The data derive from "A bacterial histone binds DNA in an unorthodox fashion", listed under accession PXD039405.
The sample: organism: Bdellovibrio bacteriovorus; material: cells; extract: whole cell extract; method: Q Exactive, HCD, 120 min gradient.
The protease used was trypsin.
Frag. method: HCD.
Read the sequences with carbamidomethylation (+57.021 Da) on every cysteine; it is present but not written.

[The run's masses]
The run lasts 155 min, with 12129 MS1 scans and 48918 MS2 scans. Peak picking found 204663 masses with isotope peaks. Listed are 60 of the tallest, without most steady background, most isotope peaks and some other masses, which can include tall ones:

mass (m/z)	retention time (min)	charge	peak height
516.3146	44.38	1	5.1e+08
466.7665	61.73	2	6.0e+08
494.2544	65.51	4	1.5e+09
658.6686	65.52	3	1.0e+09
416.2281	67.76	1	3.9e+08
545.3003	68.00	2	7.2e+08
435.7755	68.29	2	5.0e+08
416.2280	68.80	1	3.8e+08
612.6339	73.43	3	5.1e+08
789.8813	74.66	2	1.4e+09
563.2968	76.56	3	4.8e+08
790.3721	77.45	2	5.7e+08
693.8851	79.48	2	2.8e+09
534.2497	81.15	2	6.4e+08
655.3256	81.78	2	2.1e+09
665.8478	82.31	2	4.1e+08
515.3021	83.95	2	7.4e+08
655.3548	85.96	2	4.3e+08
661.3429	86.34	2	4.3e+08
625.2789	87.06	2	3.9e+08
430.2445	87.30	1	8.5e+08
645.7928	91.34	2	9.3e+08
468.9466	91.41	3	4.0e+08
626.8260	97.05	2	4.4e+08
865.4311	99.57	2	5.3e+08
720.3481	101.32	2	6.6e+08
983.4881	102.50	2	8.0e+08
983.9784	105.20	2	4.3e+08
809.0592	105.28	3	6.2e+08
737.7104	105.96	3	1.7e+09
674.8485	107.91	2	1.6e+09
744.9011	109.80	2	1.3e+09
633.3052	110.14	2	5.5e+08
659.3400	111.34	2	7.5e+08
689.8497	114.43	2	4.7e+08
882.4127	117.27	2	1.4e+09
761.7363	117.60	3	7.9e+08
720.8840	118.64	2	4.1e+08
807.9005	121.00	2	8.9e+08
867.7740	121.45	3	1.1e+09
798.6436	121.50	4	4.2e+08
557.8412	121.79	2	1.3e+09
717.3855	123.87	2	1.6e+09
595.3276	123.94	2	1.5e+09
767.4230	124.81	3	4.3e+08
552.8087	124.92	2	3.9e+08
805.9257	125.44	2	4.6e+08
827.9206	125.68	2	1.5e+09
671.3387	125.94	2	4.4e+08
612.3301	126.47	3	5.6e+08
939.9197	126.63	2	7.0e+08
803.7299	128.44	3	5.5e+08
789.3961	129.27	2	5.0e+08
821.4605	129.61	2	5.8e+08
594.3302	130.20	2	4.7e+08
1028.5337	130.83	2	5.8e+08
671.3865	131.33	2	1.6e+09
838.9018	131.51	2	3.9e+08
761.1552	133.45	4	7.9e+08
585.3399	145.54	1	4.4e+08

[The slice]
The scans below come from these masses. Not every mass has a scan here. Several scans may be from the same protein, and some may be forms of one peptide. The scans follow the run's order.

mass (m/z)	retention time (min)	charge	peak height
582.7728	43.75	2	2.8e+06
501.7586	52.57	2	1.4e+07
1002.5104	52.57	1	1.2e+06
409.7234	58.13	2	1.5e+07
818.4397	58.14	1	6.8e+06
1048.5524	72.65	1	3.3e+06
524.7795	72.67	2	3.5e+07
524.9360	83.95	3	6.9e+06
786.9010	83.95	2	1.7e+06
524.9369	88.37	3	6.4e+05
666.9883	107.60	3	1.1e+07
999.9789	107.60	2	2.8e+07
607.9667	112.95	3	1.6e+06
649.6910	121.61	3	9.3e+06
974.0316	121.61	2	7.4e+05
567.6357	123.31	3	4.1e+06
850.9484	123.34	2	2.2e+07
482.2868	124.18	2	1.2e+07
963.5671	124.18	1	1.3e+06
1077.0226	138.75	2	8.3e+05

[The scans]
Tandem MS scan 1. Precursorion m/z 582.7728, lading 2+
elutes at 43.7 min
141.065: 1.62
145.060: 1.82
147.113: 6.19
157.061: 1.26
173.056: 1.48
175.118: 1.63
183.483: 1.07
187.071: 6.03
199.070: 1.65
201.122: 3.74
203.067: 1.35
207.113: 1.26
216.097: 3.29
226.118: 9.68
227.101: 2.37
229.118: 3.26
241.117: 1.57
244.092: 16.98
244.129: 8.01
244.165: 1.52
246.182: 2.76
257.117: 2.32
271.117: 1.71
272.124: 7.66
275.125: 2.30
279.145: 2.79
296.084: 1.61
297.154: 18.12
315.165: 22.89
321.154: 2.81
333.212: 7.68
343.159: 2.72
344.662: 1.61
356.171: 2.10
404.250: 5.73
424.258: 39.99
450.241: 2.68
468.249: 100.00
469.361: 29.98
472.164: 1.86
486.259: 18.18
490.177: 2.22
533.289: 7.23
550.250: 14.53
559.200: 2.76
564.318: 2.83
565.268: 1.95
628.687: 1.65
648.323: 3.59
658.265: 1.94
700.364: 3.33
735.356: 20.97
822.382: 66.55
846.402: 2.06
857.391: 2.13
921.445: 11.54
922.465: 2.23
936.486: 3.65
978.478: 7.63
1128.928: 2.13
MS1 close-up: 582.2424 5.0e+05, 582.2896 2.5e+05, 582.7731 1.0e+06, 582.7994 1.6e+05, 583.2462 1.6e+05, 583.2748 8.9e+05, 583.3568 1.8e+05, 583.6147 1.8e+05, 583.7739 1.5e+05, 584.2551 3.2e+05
Leading candidate: AN[Deamidated]GVSSDEASVK (98%)
Fragment annotation: 147.113: y1, 187.071: b2, 216.097: a3, 226.118: int(GVS-H2O), 244.092: b3, 244.129: int(GVS), 246.182: y2, 272.124: int(N[Deamidated]GV), 315.165: a4, 333.212: y3, 343.159: b4, 404.250: y4, 533.289: y5, 648.323: y6, 735.356: y7, 822.382: y8, 921.445: y9, 978.478: y10

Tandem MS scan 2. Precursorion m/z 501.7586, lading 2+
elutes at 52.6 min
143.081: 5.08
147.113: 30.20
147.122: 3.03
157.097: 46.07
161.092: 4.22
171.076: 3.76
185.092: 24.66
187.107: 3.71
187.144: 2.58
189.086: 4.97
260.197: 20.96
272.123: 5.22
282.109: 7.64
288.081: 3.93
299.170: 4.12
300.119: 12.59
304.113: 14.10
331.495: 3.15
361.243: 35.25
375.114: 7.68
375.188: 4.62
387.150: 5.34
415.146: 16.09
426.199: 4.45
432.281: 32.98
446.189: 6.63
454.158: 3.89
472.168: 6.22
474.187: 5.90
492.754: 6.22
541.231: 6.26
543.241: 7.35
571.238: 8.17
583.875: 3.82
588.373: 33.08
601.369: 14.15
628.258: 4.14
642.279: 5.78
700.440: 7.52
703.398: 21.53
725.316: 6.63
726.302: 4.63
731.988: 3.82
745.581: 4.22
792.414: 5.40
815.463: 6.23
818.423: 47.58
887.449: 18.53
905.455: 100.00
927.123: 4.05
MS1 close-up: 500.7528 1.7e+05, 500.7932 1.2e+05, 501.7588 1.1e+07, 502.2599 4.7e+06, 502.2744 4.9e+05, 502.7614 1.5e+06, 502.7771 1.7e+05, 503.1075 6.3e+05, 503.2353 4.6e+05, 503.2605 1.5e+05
Leading candidate: PSDDGVATLK (99%)
Fragment annotation: 147.113: y1, 157.097: a2, 185.092: b2, 260.197: y2, 272.123: a3, 282.109: b3-H2O, 288.081: int(DDG), 300.119: b3, 361.243: y3, 375.114: int(SDDG), 387.150: a4, 415.146: b4, 432.281: y4, 454.158: b5-H2O, 472.168: b5, 492.754: p-H2O++, 543.241: a6, 571.238: b6, 588.373: y6, 642.279: b7, 703.398: y7, 725.316: b8-H2O, 818.423: y8, 887.449: y9-H2O, 905.455: y9

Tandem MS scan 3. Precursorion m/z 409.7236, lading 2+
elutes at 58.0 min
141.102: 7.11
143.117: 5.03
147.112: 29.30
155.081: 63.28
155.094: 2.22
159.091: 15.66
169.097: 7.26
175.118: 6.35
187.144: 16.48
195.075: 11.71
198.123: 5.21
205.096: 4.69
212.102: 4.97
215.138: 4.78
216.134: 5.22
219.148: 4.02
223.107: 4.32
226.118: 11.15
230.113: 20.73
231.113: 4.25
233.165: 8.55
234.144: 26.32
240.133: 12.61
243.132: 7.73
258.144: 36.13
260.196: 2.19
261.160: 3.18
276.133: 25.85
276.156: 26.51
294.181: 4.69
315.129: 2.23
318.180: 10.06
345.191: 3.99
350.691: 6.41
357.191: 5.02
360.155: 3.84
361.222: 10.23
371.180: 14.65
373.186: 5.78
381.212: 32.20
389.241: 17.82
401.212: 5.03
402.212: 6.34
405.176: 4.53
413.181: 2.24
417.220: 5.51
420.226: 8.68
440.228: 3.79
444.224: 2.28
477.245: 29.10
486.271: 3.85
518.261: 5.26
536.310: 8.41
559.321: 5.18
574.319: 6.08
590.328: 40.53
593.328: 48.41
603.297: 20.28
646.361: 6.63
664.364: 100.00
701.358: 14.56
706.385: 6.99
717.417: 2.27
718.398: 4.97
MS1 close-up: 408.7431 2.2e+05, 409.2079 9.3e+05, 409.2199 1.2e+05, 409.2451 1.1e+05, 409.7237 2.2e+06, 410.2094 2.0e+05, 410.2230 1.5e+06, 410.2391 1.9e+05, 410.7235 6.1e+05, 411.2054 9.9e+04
Leading candidate: GPAGFIEK (99%)
Fragment annotation: 141.102: int(PA-CO), 147.112: y1, 155.081: b2, 169.097: int(PA), 198.123: a3, 205.096: int(GF), 215.138: int(IE-CO), 226.118: b3, 233.165: int(FI-CO), 243.132: int(IE), 258.144: y2-H2O, 261.160: int(FI), 276.133: int(AGF), 276.156: y2, 318.180: int(GFI), 373.186: int(PAGF), 381.212: y7++, 389.241: y3, 401.212: p-NH3++, 486.271: int(PAGFI), 536.310: y4, 593.328: y5, 664.364: y6

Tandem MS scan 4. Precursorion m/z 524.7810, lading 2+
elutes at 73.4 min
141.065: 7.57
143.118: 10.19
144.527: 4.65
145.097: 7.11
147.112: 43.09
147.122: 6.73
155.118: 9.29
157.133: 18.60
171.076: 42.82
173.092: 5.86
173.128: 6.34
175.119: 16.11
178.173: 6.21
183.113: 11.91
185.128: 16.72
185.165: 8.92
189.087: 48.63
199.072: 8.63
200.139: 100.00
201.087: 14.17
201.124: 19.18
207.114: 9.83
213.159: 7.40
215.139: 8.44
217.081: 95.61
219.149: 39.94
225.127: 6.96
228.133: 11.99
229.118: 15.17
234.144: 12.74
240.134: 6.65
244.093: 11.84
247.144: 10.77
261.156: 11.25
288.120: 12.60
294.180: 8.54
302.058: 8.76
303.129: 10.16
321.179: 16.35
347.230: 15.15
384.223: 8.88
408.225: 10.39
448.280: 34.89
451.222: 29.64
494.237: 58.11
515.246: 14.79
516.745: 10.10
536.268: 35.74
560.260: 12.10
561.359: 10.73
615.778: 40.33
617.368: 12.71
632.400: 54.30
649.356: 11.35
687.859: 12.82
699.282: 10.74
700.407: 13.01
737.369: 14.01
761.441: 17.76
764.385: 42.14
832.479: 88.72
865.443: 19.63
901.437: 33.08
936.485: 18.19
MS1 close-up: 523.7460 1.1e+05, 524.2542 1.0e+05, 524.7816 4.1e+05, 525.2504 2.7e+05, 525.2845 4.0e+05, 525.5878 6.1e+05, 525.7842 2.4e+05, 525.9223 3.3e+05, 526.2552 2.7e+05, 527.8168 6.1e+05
Leading candidate: TDAEALTSLK (99%)
Fragment annotation: 147.112: y1, 189.087: a2, 199.072: b2-H2O, 217.081: b2, 288.120: b3, 347.230: y3, 408.225: y8-NH3++, 448.280: y4, 561.359: y5, 632.400: y6, 761.441: y7, 832.479: y8
Looks chimeric with: NLVESMHDISQSSK (3+), giving 228.133: b2, 234.144: y2, 321.179: y3, 536.268: y5, 649.356: y6, 764.385: y7, 901.437: y8

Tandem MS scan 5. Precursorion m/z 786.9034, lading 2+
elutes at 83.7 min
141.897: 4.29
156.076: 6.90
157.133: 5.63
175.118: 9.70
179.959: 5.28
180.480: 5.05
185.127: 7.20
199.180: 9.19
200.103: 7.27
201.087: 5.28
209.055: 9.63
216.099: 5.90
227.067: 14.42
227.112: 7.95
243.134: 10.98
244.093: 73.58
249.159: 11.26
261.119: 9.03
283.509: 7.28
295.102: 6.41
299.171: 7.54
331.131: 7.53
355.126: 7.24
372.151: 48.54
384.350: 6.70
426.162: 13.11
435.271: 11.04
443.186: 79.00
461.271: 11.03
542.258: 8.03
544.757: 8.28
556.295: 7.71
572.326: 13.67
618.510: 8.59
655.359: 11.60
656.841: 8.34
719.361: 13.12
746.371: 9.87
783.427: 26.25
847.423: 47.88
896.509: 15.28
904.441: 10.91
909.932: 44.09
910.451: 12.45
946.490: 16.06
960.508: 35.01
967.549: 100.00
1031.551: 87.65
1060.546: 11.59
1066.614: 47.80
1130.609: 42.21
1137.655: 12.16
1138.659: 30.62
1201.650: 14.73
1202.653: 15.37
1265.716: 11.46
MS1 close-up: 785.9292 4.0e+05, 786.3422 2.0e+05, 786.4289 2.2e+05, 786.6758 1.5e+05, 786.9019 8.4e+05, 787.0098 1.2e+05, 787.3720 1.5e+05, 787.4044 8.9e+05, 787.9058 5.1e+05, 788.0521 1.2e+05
Leading candidate: DQQAVAIQM[Oxidation]HFLR (99%)
Fragment annotation: 157.133: int(AI-CO), 175.118: y1, 185.127: int(AI), 200.103: int(QA), 216.099: a2, 227.067: b2-NH3, 244.093: b2, 299.171: int(QAV), 355.126: b3-NH3, 372.151: b3, 426.162: b4-NH3, 435.271: y3, 443.186: b4, 542.258: b5, 572.326: y4, 656.841: y11-NH3++, 719.361: y5, 783.427: y6-CH4SO, 847.423: y6, 896.509: y7-CH4SO, 960.508: y7, 967.549: y8-CH4SO, 1031.551: y8, 1066.614: y9-CH4SO, 1130.609: y9, 1137.655: y10-CH4SO, 1201.650: y10, 1202.653: y10 isotope, 1265.716: y11-CH4SO

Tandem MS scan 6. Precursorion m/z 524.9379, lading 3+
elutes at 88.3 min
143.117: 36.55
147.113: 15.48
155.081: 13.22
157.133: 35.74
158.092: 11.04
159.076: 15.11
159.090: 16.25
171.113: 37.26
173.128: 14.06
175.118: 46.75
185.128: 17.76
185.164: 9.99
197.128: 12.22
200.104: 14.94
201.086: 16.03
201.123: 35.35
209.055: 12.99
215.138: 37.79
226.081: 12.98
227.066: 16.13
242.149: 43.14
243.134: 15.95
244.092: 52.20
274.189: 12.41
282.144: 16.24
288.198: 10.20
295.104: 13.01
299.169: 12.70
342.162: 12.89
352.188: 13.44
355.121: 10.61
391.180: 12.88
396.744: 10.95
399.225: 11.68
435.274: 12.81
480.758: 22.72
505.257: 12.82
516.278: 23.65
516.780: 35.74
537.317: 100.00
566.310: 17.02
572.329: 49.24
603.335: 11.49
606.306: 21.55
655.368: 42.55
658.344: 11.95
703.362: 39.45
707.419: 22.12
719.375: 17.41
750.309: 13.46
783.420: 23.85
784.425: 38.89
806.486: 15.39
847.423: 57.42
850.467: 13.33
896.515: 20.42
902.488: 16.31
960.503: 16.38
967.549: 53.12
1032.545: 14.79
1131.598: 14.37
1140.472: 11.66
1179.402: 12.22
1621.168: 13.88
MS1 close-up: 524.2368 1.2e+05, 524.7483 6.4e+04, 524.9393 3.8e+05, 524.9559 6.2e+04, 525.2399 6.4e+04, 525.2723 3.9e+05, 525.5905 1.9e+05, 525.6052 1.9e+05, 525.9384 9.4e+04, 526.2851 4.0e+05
The same neutral mass as scan 5, at another charge, but 5 min later. The peaks in common include that scan's b2, y1, y3, y4, y5, y6 and y7.
Leading candidate: DQQAVAIQM[Oxidation]HFLR (99%)
Fragment annotation: 158.092: y1-NH3, 175.118: y1, 226.081: b2-H2O, 227.066: b2-NH3, 242.149: int(AVA), 244.092: b2, 288.198: y2, 299.169: int(QAV), 355.121: b3-NH3, 435.274: y3, 480.758: y7++, 516.278: y8++, 572.329: y4, 655.368: y5-CH4SO, 719.375: y5, 783.420: y6-CH4SO, 847.423: y6, 960.503: y7, 967.549: y8-CH4SO

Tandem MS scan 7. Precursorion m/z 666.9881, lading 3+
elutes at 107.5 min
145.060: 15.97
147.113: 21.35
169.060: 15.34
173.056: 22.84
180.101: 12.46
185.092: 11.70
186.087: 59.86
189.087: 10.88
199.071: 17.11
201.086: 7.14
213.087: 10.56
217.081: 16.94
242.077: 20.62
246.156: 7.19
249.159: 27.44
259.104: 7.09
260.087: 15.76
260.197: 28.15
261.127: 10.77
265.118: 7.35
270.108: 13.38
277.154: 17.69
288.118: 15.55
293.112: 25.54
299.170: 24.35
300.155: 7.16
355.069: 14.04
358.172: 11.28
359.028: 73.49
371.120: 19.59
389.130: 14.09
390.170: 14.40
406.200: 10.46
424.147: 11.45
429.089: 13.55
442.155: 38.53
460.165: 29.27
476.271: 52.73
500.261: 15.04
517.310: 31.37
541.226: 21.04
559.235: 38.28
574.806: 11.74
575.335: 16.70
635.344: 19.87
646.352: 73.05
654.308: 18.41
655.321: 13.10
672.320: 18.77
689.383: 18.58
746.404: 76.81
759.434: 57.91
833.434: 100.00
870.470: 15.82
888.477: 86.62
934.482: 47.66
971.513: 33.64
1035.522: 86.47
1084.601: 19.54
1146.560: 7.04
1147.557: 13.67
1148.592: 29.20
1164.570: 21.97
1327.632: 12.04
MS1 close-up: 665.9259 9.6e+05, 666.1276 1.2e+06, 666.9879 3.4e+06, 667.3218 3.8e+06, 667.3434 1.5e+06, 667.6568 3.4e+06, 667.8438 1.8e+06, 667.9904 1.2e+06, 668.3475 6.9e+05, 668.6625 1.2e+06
Leading candidate: DGSEAVLYETTSGNVSEIK (99%)
Fragment annotation: 145.060: a2, 147.113: y1, 173.056: b2, 189.087: int(TS), 199.071: int(SE-H2O), 201.086: int(EA), 217.081: int(SE), 242.077: b3-H2O, 249.159: int(LY-CO), 259.104: int(SGN), 260.087: b3, 260.197: y2, 265.118: int(YE-CO), 270.108: int(SEA-H2O), 277.154: int(LY), 288.118: int(SEA), 293.112: int(YE), 300.155: int(EAV), 358.172: int(SGNV), 371.120: b4-H2O, 389.130: b4, 442.155: b5-H2O, 460.165: b5, 476.271: y4, 541.226: b6-H2O, 559.235: b6, 575.335: y5, 654.308: b7-H2O, 655.321: y12-H2O++, 672.320: b7, 689.383: y6, 746.404: y7, 833.434: y8, 934.482: y9, 1035.522: y10, 1146.560: y11-H2O, 1164.570: y11, 1327.632: y12
Looks chimeric with: GQLM[Oxidation]EIESALAR (2+), giving 186.087: b2, 246.156: y2, 299.170: b3, 517.310: y5, 646.352: y6, 759.434: y7, 888.477: y8, 1148.592: y10

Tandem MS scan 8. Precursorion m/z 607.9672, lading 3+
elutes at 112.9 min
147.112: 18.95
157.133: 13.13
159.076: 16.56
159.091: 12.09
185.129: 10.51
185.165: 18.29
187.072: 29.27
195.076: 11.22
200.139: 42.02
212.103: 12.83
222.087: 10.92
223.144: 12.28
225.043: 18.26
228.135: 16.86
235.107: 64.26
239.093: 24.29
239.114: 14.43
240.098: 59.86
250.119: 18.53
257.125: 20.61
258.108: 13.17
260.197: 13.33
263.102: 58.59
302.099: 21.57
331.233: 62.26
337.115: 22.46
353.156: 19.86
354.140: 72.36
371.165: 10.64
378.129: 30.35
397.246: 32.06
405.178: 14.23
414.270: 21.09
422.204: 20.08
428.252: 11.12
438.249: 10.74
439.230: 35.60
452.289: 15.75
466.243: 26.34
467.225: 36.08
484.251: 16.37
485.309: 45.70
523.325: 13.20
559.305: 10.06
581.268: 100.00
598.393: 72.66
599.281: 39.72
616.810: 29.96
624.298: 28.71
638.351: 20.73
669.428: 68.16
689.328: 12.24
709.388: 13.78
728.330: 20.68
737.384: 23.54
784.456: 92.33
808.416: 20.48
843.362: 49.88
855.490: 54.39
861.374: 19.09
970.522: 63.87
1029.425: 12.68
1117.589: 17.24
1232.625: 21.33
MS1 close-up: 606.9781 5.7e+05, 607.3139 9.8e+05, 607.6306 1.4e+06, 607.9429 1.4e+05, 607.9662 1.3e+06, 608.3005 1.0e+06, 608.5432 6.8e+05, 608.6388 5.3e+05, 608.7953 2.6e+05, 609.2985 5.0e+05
Leading candidate: unassigned

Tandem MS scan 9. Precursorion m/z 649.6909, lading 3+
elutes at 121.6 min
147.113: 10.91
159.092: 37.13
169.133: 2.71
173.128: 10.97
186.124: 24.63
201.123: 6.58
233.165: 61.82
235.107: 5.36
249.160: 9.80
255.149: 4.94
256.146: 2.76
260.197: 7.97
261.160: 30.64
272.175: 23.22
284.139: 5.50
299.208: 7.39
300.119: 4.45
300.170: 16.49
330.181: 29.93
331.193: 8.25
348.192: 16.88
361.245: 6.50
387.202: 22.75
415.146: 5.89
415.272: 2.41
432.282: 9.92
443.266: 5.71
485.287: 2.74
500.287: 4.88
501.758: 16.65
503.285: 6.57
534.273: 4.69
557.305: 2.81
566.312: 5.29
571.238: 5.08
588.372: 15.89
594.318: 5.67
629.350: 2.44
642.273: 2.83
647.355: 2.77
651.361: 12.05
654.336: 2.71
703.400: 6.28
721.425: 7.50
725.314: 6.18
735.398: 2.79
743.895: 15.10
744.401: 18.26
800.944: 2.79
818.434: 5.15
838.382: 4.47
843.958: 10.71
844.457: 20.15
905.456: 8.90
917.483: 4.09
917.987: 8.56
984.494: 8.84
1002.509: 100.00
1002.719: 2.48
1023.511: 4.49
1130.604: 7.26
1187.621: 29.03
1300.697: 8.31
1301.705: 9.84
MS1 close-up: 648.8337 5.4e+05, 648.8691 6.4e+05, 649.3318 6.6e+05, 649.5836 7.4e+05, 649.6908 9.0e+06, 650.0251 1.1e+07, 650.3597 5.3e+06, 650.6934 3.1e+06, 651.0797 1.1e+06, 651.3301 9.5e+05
Relative to scan 2, this peptide measures about 944.55 Da heavier. Recurring here: scan 2's y1, y2, y3, y4, y6, y7 and y9.
Leading candidate: IFSIWLGKPSDDGVATLK (99%)
Fragment annotation: 147.113: y1, 159.092: immonium W, 173.128: int(SI-CO), 186.124: int(GK), 201.123: int(SI), 233.165: a2, 235.107: int(FS), 260.197: y2, 261.160: b2, 272.175: int(IW-CO), 299.208: int(LGK), 300.119: int(PSD), 300.170: int(IW), 330.181: b3-H2O, 348.192: b3, 361.245: y3, 387.202: int(SIW), 415.146: int(PSDD), 432.282: y4, 443.266: b4-H2O, 485.287: int(WLGK), 500.287: int(SIWL), 501.758: y10++, 534.273: int(FSIW), 571.238: int(PSDDGV), 588.372: y6, 594.318: y12++, 629.350: b5-H2O, 647.355: b5, 703.400: y7, 743.895: y14++, 744.401: y14++ isotope, 843.958: y16++, 844.457: y16++ isotope, 905.456: y9, 917.483: y17++, 917.987: y17++ isotope, 984.494: y10-H2O, 1002.509: y10, 1130.604: y11, 1187.621: y12

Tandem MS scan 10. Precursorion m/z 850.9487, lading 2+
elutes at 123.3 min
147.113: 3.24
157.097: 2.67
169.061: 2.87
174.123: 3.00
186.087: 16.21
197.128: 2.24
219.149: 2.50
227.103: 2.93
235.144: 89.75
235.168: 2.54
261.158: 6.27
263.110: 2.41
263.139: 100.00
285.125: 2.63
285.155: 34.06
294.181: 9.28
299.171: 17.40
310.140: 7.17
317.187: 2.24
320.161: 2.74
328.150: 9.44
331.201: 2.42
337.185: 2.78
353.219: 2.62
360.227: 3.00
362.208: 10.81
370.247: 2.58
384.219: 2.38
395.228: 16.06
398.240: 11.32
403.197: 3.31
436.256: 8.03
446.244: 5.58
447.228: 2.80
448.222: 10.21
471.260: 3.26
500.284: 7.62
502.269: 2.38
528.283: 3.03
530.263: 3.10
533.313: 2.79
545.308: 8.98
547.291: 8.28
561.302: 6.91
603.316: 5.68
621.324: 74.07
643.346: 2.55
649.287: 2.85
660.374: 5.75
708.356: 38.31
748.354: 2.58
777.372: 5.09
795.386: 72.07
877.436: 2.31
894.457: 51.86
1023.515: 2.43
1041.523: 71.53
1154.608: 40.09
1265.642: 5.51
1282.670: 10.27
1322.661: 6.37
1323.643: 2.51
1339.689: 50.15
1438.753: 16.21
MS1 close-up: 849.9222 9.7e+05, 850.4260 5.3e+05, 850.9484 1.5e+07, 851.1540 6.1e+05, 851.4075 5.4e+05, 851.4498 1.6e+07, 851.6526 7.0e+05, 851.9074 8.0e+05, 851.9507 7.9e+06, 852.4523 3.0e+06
Leading candidate: VYVGQLFVSSPETFK (99%)
Fragment annotation: 147.113: y1, 157.097: int(VG), 186.087: int(GQ), 227.103: int(PE), 235.144: a2, 261.158: int(LF), 263.139: b2, 285.155: int(VGQ), 294.181: y2, 299.171: int(GQL), 310.140: int(PET-H2O), 320.161: int(YVG), 328.150: int(PET), 360.227: int(LFV), 362.208: b3, 395.228: y3, 398.240: int(VGQL), 448.222: int(YVGQ), 530.263: b5-NH3, 547.291: b5, 603.316: y5-H2O, 621.324: y5, 643.346: b6-NH3, 660.374: b6, 708.356: y6, 777.372: y7-H2O, 795.386: y7, 877.436: y8-NH3, 894.457: y8, 1023.515: y9-H2O, 1041.523: y9, 1154.608: y10, 1265.642: y11-NH3, 1282.670: y11, 1322.661: y12-NH3, 1339.689: y12, 1438.753: y13

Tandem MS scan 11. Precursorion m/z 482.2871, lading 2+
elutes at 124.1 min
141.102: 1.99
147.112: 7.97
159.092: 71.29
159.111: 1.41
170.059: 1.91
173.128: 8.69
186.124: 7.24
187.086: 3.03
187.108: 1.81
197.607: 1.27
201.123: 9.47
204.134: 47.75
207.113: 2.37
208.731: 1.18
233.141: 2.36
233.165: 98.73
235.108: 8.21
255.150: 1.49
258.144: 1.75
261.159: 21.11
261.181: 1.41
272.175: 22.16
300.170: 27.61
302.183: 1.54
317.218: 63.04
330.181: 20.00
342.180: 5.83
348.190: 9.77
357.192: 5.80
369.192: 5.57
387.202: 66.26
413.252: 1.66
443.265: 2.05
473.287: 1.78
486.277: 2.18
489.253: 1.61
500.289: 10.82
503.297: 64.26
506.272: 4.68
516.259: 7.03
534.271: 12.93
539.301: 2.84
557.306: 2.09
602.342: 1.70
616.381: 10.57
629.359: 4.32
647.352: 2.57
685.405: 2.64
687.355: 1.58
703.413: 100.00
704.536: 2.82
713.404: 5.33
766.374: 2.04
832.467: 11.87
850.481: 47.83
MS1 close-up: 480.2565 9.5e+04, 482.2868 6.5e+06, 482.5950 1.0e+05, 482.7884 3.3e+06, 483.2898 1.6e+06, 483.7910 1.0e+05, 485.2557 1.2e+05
Against scan 9, the neutral mass is about 983.49 Da lighter. Shared peaks include that scan's b2, b3, b5 and y1. Shifted by that mass: that scan's y12 to 204.134 (y2 here).
Leading candidate: IFSIWLGK (99%)
Fragment annotation: 147.112: y1, 159.092: immonium W, 173.128: int(SI-CO), 186.124: y2-H2O, 187.108: y2-NH3, 201.123: int(SI), 204.134: y2, 207.113: int(FS-CO), 233.165: a2, 235.108: int(FS), 261.159: b2, 272.175: int(IW-CO), 300.170: int(IW), 317.218: y3, 330.181: b3-H2O, 348.190: b3, 357.192: int(WLG), 369.192: int(SIW-H2O), 387.202: int(SIW), 413.252: int(IWL), 443.265: b4-H2O, 500.289: int(SIWL), 503.297: y4, 534.271: int(FSIW), 616.381: y5, 647.352: b5, 685.405: y6-H2O, 703.413: y6, 832.467: y7-H2O, 850.481: y7

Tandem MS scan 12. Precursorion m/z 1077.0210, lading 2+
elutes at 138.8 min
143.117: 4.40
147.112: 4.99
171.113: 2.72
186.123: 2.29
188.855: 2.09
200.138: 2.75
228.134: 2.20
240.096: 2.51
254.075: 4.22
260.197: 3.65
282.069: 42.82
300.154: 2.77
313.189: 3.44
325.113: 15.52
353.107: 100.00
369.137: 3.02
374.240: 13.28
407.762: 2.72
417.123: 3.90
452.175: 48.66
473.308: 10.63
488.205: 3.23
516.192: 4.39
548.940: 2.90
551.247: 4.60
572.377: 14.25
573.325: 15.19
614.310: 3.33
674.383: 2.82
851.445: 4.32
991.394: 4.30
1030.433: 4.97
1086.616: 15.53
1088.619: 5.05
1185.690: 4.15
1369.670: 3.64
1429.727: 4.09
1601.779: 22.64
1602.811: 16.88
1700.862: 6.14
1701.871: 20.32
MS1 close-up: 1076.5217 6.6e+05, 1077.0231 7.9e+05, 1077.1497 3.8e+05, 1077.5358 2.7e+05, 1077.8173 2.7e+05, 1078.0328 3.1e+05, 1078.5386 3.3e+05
Leading candidate: unidentified

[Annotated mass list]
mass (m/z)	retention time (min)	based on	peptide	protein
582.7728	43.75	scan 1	AN[Deamidated]GVSSDEASVK	Chalcone isomerase domain-containing protein (Q6MM80)
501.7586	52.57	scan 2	PSDDGVATLK	Chalcone isomerase domain-containing protein (Q6MM80)
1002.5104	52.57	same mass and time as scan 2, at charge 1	PSDDGVATLK	Chalcone isomerase domain-containing protein (Q6MM80)
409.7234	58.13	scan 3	GPAGFIEK	Chalcone isomerase domain-containing protein (Q6MM80)
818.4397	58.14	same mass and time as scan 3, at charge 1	GPAGFIEK	Chalcone isomerase domain-containing protein (Q6MM80)
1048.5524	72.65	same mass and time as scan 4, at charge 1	TDAEALTSLK	Chalcone isomerase domain-containing protein (Q6MM80)
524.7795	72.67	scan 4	TDAEALTSLK	Chalcone isomerase domain-containing protein (Q6MM80)
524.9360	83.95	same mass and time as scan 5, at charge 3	DQQAVAIQM[Oxidation]HFLR	Chalcone isomerase domain-containing protein (Q6MM80)
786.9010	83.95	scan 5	DQQAVAIQM[Oxidation]HFLR	Chalcone isomerase domain-containing protein (Q6MM80)
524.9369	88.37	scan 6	DQQAVAIQM[Oxidation]HFLR	Chalcone isomerase domain-containing protein (Q6MM80)
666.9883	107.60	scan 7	DGSEAVLYETTSGNVSEIK	Chalcone isomerase domain-containing protein (Q6MM80)
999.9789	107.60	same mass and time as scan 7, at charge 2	DGSEAVLYETTSGNVSEIK	Chalcone isomerase domain-containing protein (Q6MM80)
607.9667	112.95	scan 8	unlabelled	-
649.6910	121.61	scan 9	IFSIWLGKPSDDGVATLK	Chalcone isomerase domain-containing protein (Q6MM80)
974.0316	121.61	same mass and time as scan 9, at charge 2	IFSIWLGKPSDDGVATLK	Chalcone isomerase domain-containing protein (Q6MM80)
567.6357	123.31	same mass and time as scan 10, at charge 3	VYVGQLFVSSPETFK	Chalcone isomerase domain-containing protein (Q6MM80)
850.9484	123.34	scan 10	VYVGQLFVSSPETFK	Chalcone isomerase domain-containing protein (Q6MM80)
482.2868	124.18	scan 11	IFSIWLGK	Chalcone isomerase domain-containing protein (Q6MM80)
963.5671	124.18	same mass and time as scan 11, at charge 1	IFSIWLGK	Chalcone isomerase domain-containing protein (Q6MM80)
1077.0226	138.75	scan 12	unlabelled	-

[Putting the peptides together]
- Scans 1, 2, 3, 4, 5, 6, 7, 9, 10 and 11: 9 peptides of Chalcone isomerase domain-containing protein (Bd1761, Q6MM80). These scans cover residues 89-103, 105-127, 144-155 and 182-226 of its 232 residues.